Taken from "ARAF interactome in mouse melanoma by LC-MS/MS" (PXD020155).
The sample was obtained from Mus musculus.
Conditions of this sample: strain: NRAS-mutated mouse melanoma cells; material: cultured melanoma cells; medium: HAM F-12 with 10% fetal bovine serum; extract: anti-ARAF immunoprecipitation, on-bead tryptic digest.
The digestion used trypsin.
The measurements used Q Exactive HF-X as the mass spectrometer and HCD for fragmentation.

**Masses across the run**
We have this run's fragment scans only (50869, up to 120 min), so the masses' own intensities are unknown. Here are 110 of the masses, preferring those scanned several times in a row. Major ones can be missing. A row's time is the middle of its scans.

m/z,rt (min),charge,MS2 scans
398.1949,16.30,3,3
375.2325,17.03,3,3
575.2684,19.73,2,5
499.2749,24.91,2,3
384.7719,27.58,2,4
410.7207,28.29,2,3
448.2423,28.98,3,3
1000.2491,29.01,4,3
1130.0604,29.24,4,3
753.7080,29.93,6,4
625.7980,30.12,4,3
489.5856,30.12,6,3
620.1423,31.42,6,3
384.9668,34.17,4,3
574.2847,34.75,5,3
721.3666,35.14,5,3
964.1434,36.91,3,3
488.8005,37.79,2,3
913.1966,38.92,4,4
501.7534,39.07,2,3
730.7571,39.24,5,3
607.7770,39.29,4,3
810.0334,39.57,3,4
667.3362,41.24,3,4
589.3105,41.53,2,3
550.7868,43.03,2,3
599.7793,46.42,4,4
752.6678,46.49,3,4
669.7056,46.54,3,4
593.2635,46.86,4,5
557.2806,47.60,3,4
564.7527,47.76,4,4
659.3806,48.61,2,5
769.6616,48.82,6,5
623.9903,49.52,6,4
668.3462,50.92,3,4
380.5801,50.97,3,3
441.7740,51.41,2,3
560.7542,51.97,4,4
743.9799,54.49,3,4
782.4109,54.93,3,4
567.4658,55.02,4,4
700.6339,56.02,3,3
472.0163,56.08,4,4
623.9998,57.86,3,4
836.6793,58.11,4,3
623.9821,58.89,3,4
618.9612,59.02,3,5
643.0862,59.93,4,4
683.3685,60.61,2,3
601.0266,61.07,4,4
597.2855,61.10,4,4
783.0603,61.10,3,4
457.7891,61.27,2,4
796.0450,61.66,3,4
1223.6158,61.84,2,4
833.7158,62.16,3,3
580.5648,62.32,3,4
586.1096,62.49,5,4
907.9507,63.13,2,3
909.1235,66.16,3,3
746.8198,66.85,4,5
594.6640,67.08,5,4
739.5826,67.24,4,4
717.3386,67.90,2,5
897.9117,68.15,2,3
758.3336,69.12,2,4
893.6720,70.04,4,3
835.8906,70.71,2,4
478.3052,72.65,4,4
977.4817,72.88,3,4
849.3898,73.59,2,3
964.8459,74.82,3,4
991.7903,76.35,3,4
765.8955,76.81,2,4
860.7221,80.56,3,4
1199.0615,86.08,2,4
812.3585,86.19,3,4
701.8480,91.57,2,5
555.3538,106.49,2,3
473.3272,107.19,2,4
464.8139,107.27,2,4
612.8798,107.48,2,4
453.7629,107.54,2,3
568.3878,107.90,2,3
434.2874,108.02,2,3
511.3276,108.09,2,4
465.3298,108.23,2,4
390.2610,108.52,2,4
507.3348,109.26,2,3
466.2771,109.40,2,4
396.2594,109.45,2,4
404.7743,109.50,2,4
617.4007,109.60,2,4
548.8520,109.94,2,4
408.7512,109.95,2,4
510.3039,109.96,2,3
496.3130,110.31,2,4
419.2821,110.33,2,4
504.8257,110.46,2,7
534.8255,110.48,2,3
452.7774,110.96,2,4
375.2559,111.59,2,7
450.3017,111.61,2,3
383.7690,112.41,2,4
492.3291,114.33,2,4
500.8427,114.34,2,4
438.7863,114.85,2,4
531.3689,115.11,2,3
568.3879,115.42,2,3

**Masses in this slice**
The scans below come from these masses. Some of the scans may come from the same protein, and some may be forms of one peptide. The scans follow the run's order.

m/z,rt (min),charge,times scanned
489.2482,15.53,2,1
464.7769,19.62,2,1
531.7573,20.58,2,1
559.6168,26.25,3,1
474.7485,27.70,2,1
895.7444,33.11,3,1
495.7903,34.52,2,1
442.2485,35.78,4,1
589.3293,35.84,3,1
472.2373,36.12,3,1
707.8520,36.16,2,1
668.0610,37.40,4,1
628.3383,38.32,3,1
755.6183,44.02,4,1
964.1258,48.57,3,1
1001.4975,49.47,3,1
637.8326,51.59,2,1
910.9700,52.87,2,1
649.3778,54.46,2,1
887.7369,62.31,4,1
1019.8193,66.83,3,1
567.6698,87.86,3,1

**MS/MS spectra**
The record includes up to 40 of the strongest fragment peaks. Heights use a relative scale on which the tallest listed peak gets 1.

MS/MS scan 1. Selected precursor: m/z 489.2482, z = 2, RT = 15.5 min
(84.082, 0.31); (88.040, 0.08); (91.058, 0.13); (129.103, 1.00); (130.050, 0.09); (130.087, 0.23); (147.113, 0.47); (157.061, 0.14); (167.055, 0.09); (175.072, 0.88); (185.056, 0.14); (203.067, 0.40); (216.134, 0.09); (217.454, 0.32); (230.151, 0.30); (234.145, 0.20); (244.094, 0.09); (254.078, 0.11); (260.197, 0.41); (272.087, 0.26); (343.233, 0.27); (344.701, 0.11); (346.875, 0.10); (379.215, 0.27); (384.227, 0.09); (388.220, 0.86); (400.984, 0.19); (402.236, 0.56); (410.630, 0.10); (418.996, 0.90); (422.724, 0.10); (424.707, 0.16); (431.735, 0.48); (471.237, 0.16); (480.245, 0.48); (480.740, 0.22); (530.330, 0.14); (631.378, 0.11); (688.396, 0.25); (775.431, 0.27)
Possible peptides: {"DSSGTKPASK": 0.99}
Protein: Host cell factor 1 (Hcfc1, Q61191)
Interpreted peaks: imm K-NH3 = 84.082; a(1) = 88.040; y(1)-H2O = 129.103; y(1)-NH3 = 130.087; y(1) = 147.113; a(2) = 175.072; b(2)-H2O = 185.056; b(2) = 203.067; y(2)-H2O = 216.134; TK internal = 230.151; y(2) = 234.145; b(3)-H2O = 272.087; y(7)++ = 344.701; y(8)-H2O++ = 379.215; y(4)-H2O = 384.227; y(8)++ = 388.220; y(4) = 402.236; y(9)++ = 431.735; precursor-H2O++ = 480.245; precursor-NH3++ = 480.740; y(5) = 530.330; y(6) = 631.378; y(7) = 688.396; y(8) = 775.431

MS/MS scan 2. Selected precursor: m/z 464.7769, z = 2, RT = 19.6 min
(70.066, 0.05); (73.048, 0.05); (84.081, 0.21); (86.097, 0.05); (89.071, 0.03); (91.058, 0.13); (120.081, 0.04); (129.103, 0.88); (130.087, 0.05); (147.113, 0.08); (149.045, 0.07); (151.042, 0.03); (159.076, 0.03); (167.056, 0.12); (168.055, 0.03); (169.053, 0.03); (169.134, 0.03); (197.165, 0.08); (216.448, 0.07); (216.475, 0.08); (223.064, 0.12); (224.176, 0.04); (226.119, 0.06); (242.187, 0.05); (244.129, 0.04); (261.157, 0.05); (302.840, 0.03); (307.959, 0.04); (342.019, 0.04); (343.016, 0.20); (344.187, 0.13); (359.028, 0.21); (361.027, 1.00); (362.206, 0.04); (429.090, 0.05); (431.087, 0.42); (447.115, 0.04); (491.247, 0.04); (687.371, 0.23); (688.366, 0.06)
Possible peptides: {"KIPVENTK": 0.95}
Protein: PHD and RING finger domain-containing protein 1 (Phrf1, A6H619)
Interpreted peaks: imm P = 70.066; imm K-NH3 = 84.081; imm L/I = 86.097; y(1)-H2O = 129.103; y(1)-NH3 = 130.087; y(1) = 147.113; b(2)-H2O = 224.176; b(2) = 242.187; y(6)++ = 344.187; y(3) = 362.206; y(4) = 491.247; y(6) = 687.371

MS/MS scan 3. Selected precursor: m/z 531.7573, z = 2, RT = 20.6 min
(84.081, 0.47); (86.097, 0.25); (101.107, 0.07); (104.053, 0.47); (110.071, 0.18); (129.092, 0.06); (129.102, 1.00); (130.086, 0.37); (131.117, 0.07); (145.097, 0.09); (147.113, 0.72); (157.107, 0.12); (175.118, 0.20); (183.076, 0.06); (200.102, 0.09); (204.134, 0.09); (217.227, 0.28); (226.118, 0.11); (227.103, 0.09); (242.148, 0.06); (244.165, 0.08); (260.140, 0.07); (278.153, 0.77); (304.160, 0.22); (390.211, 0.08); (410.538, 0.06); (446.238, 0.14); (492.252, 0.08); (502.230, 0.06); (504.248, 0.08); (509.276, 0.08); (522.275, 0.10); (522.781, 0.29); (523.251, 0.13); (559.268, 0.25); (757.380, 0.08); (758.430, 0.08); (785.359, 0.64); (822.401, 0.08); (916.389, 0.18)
Possible peptides: {"RPMSSPEMK": 0.90}
Protein: Host cell factor 1 (Hcfc1, Q61191)
Interpreted peaks: imm K-NH3 = 84.081; imm K = 101.107; imm M = 104.053; y(1)-H2O = 129.102; y(1)-NH3 = 130.086; y(1) = 147.113; PE internal = 227.103; y(2)-H2O = 260.140; y(2) = 278.153; y(4) = 504.248; b(5) = 559.268; b(7) = 785.359

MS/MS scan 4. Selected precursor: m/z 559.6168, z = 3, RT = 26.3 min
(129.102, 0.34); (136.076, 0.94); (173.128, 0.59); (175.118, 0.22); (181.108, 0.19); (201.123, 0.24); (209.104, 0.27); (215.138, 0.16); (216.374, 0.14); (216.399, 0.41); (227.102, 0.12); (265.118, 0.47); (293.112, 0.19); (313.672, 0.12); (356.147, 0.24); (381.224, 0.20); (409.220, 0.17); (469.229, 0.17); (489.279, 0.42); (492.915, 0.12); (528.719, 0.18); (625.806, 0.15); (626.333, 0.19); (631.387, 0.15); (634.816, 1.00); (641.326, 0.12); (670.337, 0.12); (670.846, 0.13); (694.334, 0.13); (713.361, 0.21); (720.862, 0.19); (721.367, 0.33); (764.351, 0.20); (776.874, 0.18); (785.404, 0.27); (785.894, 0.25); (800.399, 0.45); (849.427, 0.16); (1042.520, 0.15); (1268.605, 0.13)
Possible peptides: {"SIAHPEEISSHSQVR": 0.99}
Protein: ZZ-type zinc finger-containing protein 3 (Zzz3, Q6KAQ7)
Interpreted peaks: a(2) = 173.128; y(1) = 175.118; AH-CO internal = 181.108; b(2) = 201.123; AH internal = 209.104; PE internal = 227.102; y(5)++ = 313.672; PEE internal = 356.147; a(4) = 381.224; b(4) = 409.220; y(12)+++ = 469.229; y(4) = 489.279; y(11)-H2O++ = 625.806; y(5) = 626.333; y(11)++ = 634.816; y(12)-H2O++ = 694.334; y(6) = 713.361; b(7) = 764.351; y(7) = 800.399; y(9) = 1042.520; y(11) = 1268.605

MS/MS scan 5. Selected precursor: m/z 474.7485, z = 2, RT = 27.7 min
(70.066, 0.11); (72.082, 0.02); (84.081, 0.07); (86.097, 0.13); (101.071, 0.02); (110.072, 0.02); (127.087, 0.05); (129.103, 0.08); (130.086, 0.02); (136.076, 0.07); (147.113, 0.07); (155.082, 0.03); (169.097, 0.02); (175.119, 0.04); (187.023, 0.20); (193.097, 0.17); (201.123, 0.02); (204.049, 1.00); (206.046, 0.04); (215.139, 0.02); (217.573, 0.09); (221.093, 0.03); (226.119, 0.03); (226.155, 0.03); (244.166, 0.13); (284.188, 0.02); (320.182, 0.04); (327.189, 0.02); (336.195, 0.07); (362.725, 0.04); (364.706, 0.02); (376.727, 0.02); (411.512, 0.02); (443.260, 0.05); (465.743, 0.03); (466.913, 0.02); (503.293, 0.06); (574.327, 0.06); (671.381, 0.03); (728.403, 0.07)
Possible peptides: {"GYGPATQVR": 0.99}
Protein: Host cell factor 1 (Hcfc1, Q61191) (or a close relative)
Interpreted peaks: imm P = 70.066; imm V = 72.082; imm Q = 101.071; imm Y = 136.076; y(1) = 175.119; a(2) = 193.097; b(2) = 221.093; GPA internal = 226.119; y(6)-H2O++ = 327.189; y(6)++ = 336.195; y(7)++ = 364.706; precursor-H2O++ = 465.743; y(4) = 503.293; y(5) = 574.327; y(6) = 671.381; y(7) = 728.403

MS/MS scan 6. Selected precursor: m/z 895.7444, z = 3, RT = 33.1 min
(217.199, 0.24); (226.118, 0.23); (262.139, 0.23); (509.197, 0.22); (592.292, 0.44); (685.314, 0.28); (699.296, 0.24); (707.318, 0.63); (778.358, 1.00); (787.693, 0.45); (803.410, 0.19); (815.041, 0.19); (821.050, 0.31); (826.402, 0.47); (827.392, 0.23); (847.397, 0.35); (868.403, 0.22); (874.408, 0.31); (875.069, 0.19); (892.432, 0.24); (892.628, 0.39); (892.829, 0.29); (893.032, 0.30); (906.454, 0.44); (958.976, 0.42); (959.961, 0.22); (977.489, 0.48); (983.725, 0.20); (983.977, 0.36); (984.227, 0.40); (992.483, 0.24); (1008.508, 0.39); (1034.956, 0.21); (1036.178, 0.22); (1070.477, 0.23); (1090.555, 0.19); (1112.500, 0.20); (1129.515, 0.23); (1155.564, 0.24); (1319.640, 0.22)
Possible peptides: {"DM(+15.99)PTGRQPETYHTYTTNTPTTTR": 0.60, "other": 0.40}
Protein: Host cell factor 1 (Hcfc1, Q61191), if the peptide is right
Interpreted peaks: precursor-CH4SO+++ = 874.408; y(9) = 992.483; b(10) = 1129.515; y(10) = 1155.564

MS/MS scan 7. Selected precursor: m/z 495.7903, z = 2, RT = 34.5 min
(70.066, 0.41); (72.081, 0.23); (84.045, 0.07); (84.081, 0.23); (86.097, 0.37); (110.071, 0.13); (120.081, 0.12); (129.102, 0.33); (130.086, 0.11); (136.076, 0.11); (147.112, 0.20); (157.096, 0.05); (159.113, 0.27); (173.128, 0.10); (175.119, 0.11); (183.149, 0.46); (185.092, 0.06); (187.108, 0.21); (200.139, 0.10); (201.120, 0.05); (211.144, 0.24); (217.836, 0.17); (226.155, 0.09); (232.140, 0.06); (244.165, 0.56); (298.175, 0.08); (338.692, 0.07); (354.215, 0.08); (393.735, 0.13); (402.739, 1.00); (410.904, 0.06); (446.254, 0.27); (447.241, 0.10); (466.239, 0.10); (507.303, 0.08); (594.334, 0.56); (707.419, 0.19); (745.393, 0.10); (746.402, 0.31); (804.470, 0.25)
Possible peptides: {"VSPLSFGRK": 0.99}
Protein: Caveolae-associated protein 2 (Cavin2, Q63918)
Interpreted peaks: imm P = 70.066; imm V = 72.081; imm K-NH3 = 84.081; imm L/I = 86.097; imm F = 120.081; y(1)-H2O = 129.102; y(1)-NH3 = 130.086; y(1) = 147.112; SP-CO internal = 157.096; a(2) = 159.113; PL-CO internal = 183.149; SP internal = 185.092; b(2) = 187.108; PL internal = 211.144; SPL internal = 298.175; y(6)++ = 354.215; y(7)-H2O++ = 393.735; y(7)++ = 402.739; y(8)++ = 446.254; y(4) = 507.303; y(5) = 594.334; y(6) = 707.419; y(7) = 804.470

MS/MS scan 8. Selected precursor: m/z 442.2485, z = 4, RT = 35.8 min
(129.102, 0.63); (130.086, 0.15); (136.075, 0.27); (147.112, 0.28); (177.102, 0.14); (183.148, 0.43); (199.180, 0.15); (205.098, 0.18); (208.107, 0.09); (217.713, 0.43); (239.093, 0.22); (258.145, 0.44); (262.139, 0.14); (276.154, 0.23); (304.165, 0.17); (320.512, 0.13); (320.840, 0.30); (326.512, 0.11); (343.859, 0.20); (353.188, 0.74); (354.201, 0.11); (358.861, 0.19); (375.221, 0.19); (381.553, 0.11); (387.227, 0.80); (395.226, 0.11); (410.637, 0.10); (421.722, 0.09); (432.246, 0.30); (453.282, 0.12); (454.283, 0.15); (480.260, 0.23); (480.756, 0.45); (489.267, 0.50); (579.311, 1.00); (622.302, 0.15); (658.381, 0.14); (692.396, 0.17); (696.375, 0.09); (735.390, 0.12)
Possible peptides: {"HQREALKNPIGFVEK": 0.99}
Protein: ZZ-type zinc finger-containing protein 3 (Zzz3, Q6KAQ7)
Interpreted peaks: y(1)-H2O = 129.102; y(1)-NH3 = 130.086; y(1) = 147.112; GF-CO internal = 177.102; GF internal = 205.098; b(5)+++ = 208.107; y(2)-H2O = 258.145; y(2) = 276.154; GFV internal = 304.165; b(8)+++ = 326.512; b(9)+++ = 358.861; y(3) = 375.221; y(7)++ = 395.226; b(7)++ = 432.246; LKNP internal = 453.282; b(8)-H2O++ = 480.260; b(8)-NH3++ = 480.756; b(8)++ = 489.267; y(5) = 579.311; b(5) = 622.302; y(6) = 692.396; b(12)++ = 696.375; b(6) = 735.390

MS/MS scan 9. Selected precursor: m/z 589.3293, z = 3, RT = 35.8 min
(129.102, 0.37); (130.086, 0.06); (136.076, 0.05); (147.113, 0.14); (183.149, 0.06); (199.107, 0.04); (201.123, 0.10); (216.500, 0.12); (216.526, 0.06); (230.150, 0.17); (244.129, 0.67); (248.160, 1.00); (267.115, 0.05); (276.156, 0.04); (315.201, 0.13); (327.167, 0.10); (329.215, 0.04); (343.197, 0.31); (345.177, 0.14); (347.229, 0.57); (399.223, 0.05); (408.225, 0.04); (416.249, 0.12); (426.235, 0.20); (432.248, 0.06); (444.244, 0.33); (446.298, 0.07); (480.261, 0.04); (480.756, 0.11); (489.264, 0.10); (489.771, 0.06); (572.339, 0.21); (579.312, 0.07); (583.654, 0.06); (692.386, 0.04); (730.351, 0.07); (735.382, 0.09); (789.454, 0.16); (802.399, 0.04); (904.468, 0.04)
Same neutral mass as scan 8, at another charge and at about the same time. Recurring here: scan 8's b(6), b(7)++, b(8)++, y(1), y(2), y(5) and y(6).
Possible peptides: {"HQREALKNPIGFVEK": 0.99}
Protein: ZZ-type zinc finger-containing protein 3 (Zzz3, Q6KAQ7)
Interpreted peaks: y(1)-H2O = 129.102; y(1)-NH3 = 130.086; y(1) = 147.113; y(2) = 276.156; b(7)++ = 432.248; b(8)-H2O++ = 480.261; b(8)-NH3++ = 480.756; b(8)++ = 489.264; y(5) = 579.312; precursor-NH3+++ = 583.654; y(6) = 692.386; b(6) = 735.382; y(7) = 789.454

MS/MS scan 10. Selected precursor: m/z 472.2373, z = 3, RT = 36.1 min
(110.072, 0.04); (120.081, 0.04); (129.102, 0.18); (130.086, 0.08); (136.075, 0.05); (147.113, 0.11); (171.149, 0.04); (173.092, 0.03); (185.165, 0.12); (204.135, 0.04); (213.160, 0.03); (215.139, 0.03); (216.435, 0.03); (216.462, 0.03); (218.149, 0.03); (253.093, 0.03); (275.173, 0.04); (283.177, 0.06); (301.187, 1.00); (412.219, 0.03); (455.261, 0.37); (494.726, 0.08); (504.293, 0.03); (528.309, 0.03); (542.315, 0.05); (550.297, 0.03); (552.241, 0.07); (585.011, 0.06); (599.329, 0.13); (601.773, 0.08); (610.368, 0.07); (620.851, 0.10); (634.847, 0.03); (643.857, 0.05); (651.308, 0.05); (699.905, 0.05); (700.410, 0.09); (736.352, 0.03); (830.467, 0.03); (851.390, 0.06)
Possible peptides: {"IVVDHDADFQGAK": 0.99}
Protein: ZZ-type zinc finger-containing protein 3 (Zzz3, Q6KAQ7)
Interpreted peaks: imm H = 110.072; imm F = 120.081; y(1)-H2O = 129.102; y(1)-NH3 = 130.086; y(1) = 147.113; a(2) = 185.165; b(2) = 213.160; y(2) = 218.149; y(3) = 275.173; y(9)++ = 494.726; y(5) = 550.297; y(10)++ = 552.241; y(11)++ = 601.773; y(12)++ = 651.308; y(7) = 736.352; y(8) = 851.390

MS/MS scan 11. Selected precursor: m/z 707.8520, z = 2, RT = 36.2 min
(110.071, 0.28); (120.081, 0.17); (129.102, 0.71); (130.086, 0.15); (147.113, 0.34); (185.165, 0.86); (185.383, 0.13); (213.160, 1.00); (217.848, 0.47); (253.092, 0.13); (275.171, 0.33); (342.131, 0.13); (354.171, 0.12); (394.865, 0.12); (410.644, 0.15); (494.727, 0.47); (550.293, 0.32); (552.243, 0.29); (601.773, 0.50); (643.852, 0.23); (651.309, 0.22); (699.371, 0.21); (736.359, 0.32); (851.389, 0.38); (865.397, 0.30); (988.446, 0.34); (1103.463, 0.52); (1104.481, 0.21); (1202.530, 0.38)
Same neutral mass as scan 10, in a different charge state and at about the same time. The peaks in common include scan 10's y(3), y(5), y(7), y(8), y(9)++, y(10)++, y(11)++ and y(12)++.
Possible peptides: {"IVVDHDADFQGAK": 0.99}
Protein: ZZ-type zinc finger-containing protein 3 (Zzz3, Q6KAQ7)
Interpreted peaks: imm H = 110.071; imm F = 120.081; y(1)-H2O = 129.102; y(1)-NH3 = 130.086; y(1) = 147.113; a(2) = 185.165; b(2) = 213.160; DH internal = 253.092; y(3) = 275.171; y(9)++ = 494.727; y(5) = 550.293; y(10)++ = 552.243; y(11)++ = 601.773; y(12)++ = 651.309; y(7) = 736.359; y(8) = 851.389; b(8) = 865.397; y(9) = 988.446; y(10) = 1103.463; y(11) = 1202.530

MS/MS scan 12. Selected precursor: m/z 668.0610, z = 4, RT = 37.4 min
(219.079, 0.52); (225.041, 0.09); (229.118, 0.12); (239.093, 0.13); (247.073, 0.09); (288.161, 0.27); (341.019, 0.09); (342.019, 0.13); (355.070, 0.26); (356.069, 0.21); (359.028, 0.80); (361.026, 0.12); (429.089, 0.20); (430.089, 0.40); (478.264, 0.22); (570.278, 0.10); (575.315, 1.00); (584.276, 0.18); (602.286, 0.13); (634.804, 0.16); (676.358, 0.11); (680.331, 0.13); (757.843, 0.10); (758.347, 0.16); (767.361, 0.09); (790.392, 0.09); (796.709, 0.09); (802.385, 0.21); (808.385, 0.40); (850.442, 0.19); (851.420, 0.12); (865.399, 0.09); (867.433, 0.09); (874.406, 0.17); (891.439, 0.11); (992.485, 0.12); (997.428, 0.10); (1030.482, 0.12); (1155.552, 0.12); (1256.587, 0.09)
Possible peptides: {"DMPTGRQPETYHTYTTNTPTTTR": 0.90}
Protein: Host cell factor 1 (Hcfc1, Q61191)
Interpreted peaks: a(2) = 219.079; b(2) = 247.073; y(5)++ = 288.161; y(4) = 478.264; y(5) = 575.315; y(6) = 676.358; b(13)++ = 757.843; b(13)++ isotope = 758.347; y(7) = 790.392; y(21)+++ = 808.385; b(8)-H2O = 865.399; y(8)-NH3 = 874.406; y(8) = 891.439; y(9) = 992.485; b(17)++ = 997.428; y(10) = 1155.552; y(11) = 1256.587

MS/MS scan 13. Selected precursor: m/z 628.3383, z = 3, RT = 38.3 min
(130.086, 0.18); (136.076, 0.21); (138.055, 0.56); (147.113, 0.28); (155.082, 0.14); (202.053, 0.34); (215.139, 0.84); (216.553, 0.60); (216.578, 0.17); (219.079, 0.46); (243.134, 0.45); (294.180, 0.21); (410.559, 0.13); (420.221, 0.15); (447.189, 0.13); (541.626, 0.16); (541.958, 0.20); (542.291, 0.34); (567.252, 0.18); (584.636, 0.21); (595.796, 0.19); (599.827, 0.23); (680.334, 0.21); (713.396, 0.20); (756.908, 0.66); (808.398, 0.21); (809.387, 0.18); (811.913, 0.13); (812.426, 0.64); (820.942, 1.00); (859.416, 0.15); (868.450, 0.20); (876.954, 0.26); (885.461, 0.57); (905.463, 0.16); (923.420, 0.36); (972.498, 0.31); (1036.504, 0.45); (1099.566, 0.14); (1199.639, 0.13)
Possible peptides: {"LEQSNIVKERGTAYFK": 0.90}
Protein: Peptidyl-prolyl cis-trans isomerase FKBP4 (Fkbp4, P30416)
Interpreted peaks: y(1)-NH3 = 130.086; imm Y = 136.076; y(1) = 147.113; a(2) = 215.139; b(2) = 243.134; y(2) = 294.180; y(10)++ = 599.827; y(12)++ = 713.396; y(13)++ = 756.908; y(14)-NH3++ = 812.426; y(14)++ = 820.942; y(15)-NH3++ = 876.954; y(15)++ = 885.461
Probable second peptide in the scan: AM(+15.99)LDQLM(+15.99)GTSR (2+, m/z 627.79): b(2) = 219.079; y(4) = 420.221; b(4) = 447.189; y(5) = 567.252; y(6) = 680.334; y(7) = 808.398; y(8) = 923.420; y(9) = 1036.504

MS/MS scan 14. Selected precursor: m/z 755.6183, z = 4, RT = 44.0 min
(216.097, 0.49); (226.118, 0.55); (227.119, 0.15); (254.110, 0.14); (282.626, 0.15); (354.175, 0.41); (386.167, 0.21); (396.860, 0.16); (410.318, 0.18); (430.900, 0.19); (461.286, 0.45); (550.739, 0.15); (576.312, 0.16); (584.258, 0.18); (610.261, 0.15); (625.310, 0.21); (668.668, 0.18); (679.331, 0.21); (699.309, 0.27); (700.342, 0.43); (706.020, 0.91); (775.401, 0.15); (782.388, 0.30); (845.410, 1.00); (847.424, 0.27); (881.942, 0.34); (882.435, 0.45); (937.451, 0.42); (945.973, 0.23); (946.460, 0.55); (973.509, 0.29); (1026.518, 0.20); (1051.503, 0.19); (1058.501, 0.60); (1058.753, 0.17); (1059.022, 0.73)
Possible peptides: {"NTSTINNGTPQQAQ(+0.98)SM(+15.99)AATIKPGDDWKK": 0.30, "NTSTINNGTPQQ(+0.98)AQSM(+15.99)AATIKPGDDWKK": 0.25, "NTSTINN(+0.98)GTPQQAQSM(+15.99)AATIKPGDDWKK": 0.15, "NTSTINNGTPQ(+0.98)QAQSM(+15.99)AATIKPGDDWKK": 0.10, "other": 0.20}
The site of the modification is ambiguous.
Protein: Probable ATP-dependent RNA helicase DDX6 (Ddx6, P54823), if the peptide is right
Interpreted peaks (best match): b(2) = 216.097; PQ internal = 226.118; PQQ internal = 354.175; b(4)-H2O = 386.167; y(3) = 461.286; y(4) = 576.312; PGDDWK internal = 699.309; y(14)++ = 782.388; y(7) = 845.410; y(16)++ = 882.435; y(17)-H2O++ = 937.451; y(17)++ = 946.460; y(8) = 973.509; y(19)++ = 1059.022

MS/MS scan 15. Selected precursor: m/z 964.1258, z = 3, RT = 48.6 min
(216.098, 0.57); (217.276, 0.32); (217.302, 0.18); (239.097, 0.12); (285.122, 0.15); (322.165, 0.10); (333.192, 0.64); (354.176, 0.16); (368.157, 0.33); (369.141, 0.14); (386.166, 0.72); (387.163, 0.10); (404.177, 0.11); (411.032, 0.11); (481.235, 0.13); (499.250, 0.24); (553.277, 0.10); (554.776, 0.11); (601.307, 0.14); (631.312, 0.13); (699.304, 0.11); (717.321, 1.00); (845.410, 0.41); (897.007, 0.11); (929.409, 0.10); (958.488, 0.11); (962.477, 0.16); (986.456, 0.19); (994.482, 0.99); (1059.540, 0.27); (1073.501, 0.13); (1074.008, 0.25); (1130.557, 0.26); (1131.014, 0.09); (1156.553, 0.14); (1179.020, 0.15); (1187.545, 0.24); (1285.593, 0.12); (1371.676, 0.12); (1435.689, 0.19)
Possible peptides: {"NTSTINNGTPQQAQSM(+15.99)AATIKPGDDWK": 0.99}
Protein: Probable ATP-dependent RNA helicase DDX6 (Ddx6, P54823)
Interpreted peaks: b(2) = 216.098; b(3)-H2O = 285.122; y(2) = 333.192; PQQ internal = 354.176; b(4)-H2O = 386.166; NNGT internal = 387.163; b(4) = 404.177; b(5)-H2O = 499.250; y(11)++ = 601.307; b(6) = 631.312; y(6)-H2O = 699.304; y(6) = 717.321; y(7) = 845.410; y(8) = 958.488; y(18)-CH4SO++ = 962.477; y(18)++ = 994.482; y(9) = 1059.540; y(20)++ = 1073.501; y(20)++ isotope = 1074.008; y(21)++ = 1130.557; y(22)++ = 1187.545; y(13) = 1435.689

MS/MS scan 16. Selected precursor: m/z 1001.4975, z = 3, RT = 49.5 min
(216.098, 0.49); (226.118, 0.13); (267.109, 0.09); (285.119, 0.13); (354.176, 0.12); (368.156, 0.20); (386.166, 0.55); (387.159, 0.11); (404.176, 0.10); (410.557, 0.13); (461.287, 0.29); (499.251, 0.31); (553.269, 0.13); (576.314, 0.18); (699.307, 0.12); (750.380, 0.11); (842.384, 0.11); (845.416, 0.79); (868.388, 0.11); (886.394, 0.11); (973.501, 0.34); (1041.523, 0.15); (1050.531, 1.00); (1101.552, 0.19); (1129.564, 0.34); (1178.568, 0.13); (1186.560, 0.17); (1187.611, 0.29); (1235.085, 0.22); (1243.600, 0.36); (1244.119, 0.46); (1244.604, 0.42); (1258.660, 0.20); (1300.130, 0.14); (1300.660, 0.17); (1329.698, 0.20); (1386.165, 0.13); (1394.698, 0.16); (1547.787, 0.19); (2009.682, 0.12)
Relative to scan 15, the neutral mass is about 112.12 Da heavier. Shared peaks include scan 15's b(2) and b(4). Shifted by that mass, divided by the ion's charge: that scan's y(13) to 1547.787 (y(14) here), y(18)++ to 1050.531 (y(19)++ here), y(20)++ to 1129.564 (y(21)++ here), y(22)++ to 1243.600 (y(23)++ here).
Possible peptides: {"NTSTINNGTPQQAQSMAATIKPGDDWKK": 0.90}
Protein: Probable ATP-dependent RNA helicase DDX6 (Ddx6, P54823)
Interpreted peaks: b(2) = 216.098; PQ internal = 226.118; b(3)-H2O = 285.119; PQQ internal = 354.176; b(4)-H2O = 386.166; NNGT internal = 387.159; b(4) = 404.176; y(3) = 461.287; b(5)-H2O = 499.251; PQQAQ internal = 553.269; y(4) = 576.314; PGDDWK internal = 699.307; y(7) = 845.416; b(9)-NH3 = 886.394; y(8) = 973.501; y(19)-H2O++ = 1041.523; y(19)++ = 1050.531; y(21)++ = 1129.564; y(23)-NH3++ = 1235.085; y(23)++ = 1243.600; y(11) = 1258.660; y(24)++ = 1300.130; y(12) = 1329.698; y(14) = 1547.787

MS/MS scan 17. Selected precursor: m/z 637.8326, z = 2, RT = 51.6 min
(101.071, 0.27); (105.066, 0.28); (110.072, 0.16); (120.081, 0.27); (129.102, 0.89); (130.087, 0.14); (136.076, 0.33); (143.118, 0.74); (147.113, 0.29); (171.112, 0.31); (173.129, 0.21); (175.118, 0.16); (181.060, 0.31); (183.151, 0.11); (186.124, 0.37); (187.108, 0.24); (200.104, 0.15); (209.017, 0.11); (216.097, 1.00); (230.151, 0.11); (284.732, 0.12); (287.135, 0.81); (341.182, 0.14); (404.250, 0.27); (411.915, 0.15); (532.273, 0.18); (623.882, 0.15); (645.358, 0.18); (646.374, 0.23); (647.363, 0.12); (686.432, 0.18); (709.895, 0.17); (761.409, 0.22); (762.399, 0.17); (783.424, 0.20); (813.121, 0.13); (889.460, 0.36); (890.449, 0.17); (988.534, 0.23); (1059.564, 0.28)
Possible peptides: {"SQAVQDLESLGK": 0.99}
Protein: ZZ-type zinc finger-containing protein 3 (Zzz3, Q6KAQ7)
Interpreted peaks: imm Q = 101.071; y(1)-H2O = 129.102; y(1)-NH3 = 130.087; y(1) = 147.113; y(2)-H2O = 186.124; y(2)-NH3 = 187.108; b(2) = 216.097; b(3) = 287.135; y(4) = 404.250; y(6) = 646.374; y(7) = 761.409; y(8) = 889.460; y(9) = 988.534; y(10) = 1059.564

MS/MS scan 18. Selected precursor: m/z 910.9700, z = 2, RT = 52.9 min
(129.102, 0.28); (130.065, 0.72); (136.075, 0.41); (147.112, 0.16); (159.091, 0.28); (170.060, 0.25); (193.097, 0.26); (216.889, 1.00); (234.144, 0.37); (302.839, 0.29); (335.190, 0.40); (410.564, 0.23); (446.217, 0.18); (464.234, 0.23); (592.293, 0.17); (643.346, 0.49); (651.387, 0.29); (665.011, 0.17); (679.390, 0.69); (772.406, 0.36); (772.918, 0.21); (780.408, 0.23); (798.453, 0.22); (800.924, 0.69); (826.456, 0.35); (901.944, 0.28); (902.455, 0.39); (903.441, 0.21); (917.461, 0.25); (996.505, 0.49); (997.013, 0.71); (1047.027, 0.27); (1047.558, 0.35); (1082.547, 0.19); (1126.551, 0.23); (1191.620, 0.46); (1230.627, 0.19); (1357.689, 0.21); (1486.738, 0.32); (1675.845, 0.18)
Relative to scan 5, this peptide measures about 872.44 Da heavier. Shifted by that mass, divided by the ion's charge: that scan's y(1) to 1047.558 (y(8) here), y(6)++ to 772.406 (y(13)++ here), y(7)++ to 800.924 (y(14)++ here).
Possible peptides: {"GYGPATQVRWLQETSK": 0.99}
Protein: Host cell factor 1 (Hcfc1, Q61191)
Interpreted peaks: y(1)-H2O = 129.102; imm Y = 136.075; y(1) = 147.112; imm W = 159.091; a(2) = 193.097; y(2) = 234.144; y(3) = 335.190; y(4)-H2O = 446.217; y(4) = 464.234; y(5) = 592.293; y(13)++ = 772.406; y(14)++ = 800.924; precursor-NH3++ = 902.455; y(8) = 1047.558; b(12) = 1357.689; b(13) = 1486.738

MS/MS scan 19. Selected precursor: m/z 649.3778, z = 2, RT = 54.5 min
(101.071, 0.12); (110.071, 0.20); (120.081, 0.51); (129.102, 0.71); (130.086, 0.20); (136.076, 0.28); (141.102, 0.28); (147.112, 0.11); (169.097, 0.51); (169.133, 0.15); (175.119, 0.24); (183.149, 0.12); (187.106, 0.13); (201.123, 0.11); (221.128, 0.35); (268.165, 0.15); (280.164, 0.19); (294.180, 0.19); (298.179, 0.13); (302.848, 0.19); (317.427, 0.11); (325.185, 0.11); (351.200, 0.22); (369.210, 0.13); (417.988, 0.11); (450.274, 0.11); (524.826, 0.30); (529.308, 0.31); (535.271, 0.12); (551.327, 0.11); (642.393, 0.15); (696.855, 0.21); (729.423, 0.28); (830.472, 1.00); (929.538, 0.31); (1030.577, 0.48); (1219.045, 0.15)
Possible peptides: {"APVTVTSLPASVR": 0.99}
Protein: Host cell factor 1 (Hcfc1, Q61191)
Interpreted peaks: a(2) = 141.102; b(2) = 169.097; y(1) = 175.119; SV internal = 187.106; VT internal = 201.123; b(3) = 268.165; b(4)-H2O = 351.200; b(4) = 369.210; b(5)-H2O = 450.274; y(5) = 529.308; y(6) = 642.393; y(7) = 729.423; y(8) = 830.472; y(9) = 929.538; y(10) = 1030.577

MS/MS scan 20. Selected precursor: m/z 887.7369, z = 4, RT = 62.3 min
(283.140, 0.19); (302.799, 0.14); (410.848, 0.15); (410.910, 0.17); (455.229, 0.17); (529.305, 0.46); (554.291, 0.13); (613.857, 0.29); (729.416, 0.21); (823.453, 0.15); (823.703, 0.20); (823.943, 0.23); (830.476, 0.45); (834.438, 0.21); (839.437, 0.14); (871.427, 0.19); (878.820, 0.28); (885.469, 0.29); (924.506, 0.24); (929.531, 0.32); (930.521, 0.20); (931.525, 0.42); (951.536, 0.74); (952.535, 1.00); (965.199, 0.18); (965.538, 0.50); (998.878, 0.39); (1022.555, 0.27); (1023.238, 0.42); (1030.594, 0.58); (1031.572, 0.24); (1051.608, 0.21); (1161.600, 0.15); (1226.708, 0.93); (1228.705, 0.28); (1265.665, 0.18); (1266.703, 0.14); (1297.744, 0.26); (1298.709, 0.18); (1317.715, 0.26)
Against scan 19, this peptide measures about 2250.18 Da heavier. Recurring here: that scan's y(5), y(7), y(8), y(9) and y(10).
Possible peptides: {"VTGPQATTGTPLVTMRPASQAGKAPVTVTSLPASVR": 0.90}
Protein: Host cell factor 1 (Hcfc1, Q61191)
Interpreted peaks: GPQ internal = 283.140; y(5) = 529.305; b(6) = 554.291; y(12)++ = 613.857; y(7) = 729.416; y(33)++++ = 823.453; y(33)++++ isotope = 823.703; y(8) = 830.476; y(26)+++ = 878.820; y(9) = 929.531; y(28)+++ = 931.525; y(29)+++ = 965.199; y(29)+++ isotope = 965.538; y(30)+++ = 998.878; y(31)+++ = 1022.555; y(10) = 1030.594; b(24)++ = 1161.600; y(12) = 1226.708; y(13) = 1297.744

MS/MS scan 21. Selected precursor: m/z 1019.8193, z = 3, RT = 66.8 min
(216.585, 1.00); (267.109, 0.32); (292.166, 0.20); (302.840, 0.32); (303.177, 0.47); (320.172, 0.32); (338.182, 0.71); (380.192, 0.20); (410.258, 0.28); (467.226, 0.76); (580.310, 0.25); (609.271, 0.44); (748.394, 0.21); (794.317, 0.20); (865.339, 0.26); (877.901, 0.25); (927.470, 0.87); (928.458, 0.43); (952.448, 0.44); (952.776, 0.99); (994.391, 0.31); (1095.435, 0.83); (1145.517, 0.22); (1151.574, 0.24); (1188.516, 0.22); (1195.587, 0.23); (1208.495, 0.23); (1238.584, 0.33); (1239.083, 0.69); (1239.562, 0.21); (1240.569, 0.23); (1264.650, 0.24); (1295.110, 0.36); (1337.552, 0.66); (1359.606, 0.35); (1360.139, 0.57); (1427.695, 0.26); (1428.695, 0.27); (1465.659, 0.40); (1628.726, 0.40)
Possible peptides: {"SIHELSVEQQLYYKEITEACVGSCEAK": 0.60, "other": 0.40}
Protein: Transcription initiation factor TFIID subunit 6 (Taf6, Q62311), if the peptide is right
Interpreted peaks: b(3)-H2O = 320.172; b(3) = 338.182; b(4) = 467.226; b(5) = 580.310; b(7)-H2O = 748.394; b(10) = 1151.574; y(22)++ = 1239.562; b(11) = 1264.650; b(12) = 1427.695; b(12) isotope = 1428.695

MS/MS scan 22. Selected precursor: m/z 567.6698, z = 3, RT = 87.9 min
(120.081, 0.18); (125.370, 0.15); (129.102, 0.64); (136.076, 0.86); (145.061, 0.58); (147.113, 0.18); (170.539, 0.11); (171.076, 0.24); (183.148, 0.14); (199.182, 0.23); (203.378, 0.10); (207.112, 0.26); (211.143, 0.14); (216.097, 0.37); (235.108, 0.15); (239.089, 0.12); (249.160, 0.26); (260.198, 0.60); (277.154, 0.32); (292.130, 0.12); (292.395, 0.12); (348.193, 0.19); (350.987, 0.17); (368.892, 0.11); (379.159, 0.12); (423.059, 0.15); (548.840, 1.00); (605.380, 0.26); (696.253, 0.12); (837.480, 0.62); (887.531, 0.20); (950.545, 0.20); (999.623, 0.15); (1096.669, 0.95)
Possible peptides: {"SGAYLIPLLERLDLK": 0.99}
Protein: Probable ATP-dependent RNA helicase DDX6 (Ddx6, P54823)
Interpreted peaks: y(1)-H2O = 129.102; imm Y = 136.076; b(2) = 145.061; y(1) = 147.113; IP-CO internal = 183.148; AY-CO internal = 207.112; IP internal = 211.143; b(3) = 216.097; AY internal = 235.108; YL-CO internal = 249.160; y(2) = 260.198; YL internal = 277.154; GAY internal = 292.130; AYL internal = 348.193; b(4) = 379.159; y(9)++ = 548.840; y(10)++ = 605.380; y(8) = 999.623; y(9) = 1096.669

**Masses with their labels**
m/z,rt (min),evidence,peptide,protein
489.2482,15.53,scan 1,DSSGTKPASK,Hcfc1
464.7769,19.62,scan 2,KIPVENTK,Phrf1
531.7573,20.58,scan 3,RPMSSPEMK,Hcfc1
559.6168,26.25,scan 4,SIAHPEEISSHSQVR,Zzz3
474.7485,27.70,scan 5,GYGPATQVR,Hcfc1 (or a close relative)
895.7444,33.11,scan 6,DM(+15.99)PTGRQPETYHTYTTNTPTTTR (uncertain),"Hcfc1, if the peptide is right"
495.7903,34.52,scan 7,VSPLSFGRK,Cavin2
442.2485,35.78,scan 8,HQREALKNPIGFVEK,Zzz3
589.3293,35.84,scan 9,HQREALKNPIGFVEK,Zzz3
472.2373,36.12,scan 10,IVVDHDADFQGAK,Zzz3
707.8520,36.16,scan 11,IVVDHDADFQGAK,Zzz3
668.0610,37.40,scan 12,DMPTGRQPETYHTYTTNTPTTTR,Hcfc1
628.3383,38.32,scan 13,LEQSNIVKERGTAYFK,Fkbp4
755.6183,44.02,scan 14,NTSTINNGTPQQAQ(+0.98)SM(+15.99)AATIKPGDDWKK (only a guess),"Ddx6, if the peptide is right"
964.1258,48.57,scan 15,NTSTINNGTPQQAQSM(+15.99)AATIKPGDDWK,Ddx6
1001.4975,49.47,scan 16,NTSTINNGTPQQAQSMAATIKPGDDWKK,Ddx6
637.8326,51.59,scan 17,SQAVQDLESLGK,Zzz3
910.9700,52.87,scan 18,GYGPATQVRWLQETSK,Hcfc1
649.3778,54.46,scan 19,APVTVTSLPASVR,Hcfc1
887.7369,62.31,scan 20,VTGPQATTGTPLVTMRPASQAGKAPVTVTSLPASVR,Hcfc1
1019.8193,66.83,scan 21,SIHELSVEQQLYYKEITEACVGSCEAK (uncertain),"Taf6, if the peptide is right"
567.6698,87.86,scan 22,SGAYLIPLLERLDLK,Ddx6

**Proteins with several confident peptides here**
- Scans 1, 3, 5, 12, 18, 19 and 20: 7 peptides of Host cell factor 1 (Hcfc1, Q61191). These scans cover residues 489-524, 1226-1248 and 2000-2034 of its 2045 residues. 1 of the peptides could also come from a close relative. Scan 6 may belong here too.
- Scans 4, 8, 9, 10, 11 and 17: 4 peptides of ZZ-type zinc finger-containing protein 3 (Zzz3, Q6KAQ7). These scans cover residues 39-53, 156-168 and 525-551 of its 910 residues.
- Scans 15, 16 and 22: 3 peptides of Probable ATP-dependent RNA helicase DDX6 (Ddx6, P54823). These scans cover residues 47-74 and 147-161 of its 483 residues. Scan 14 may belong here too.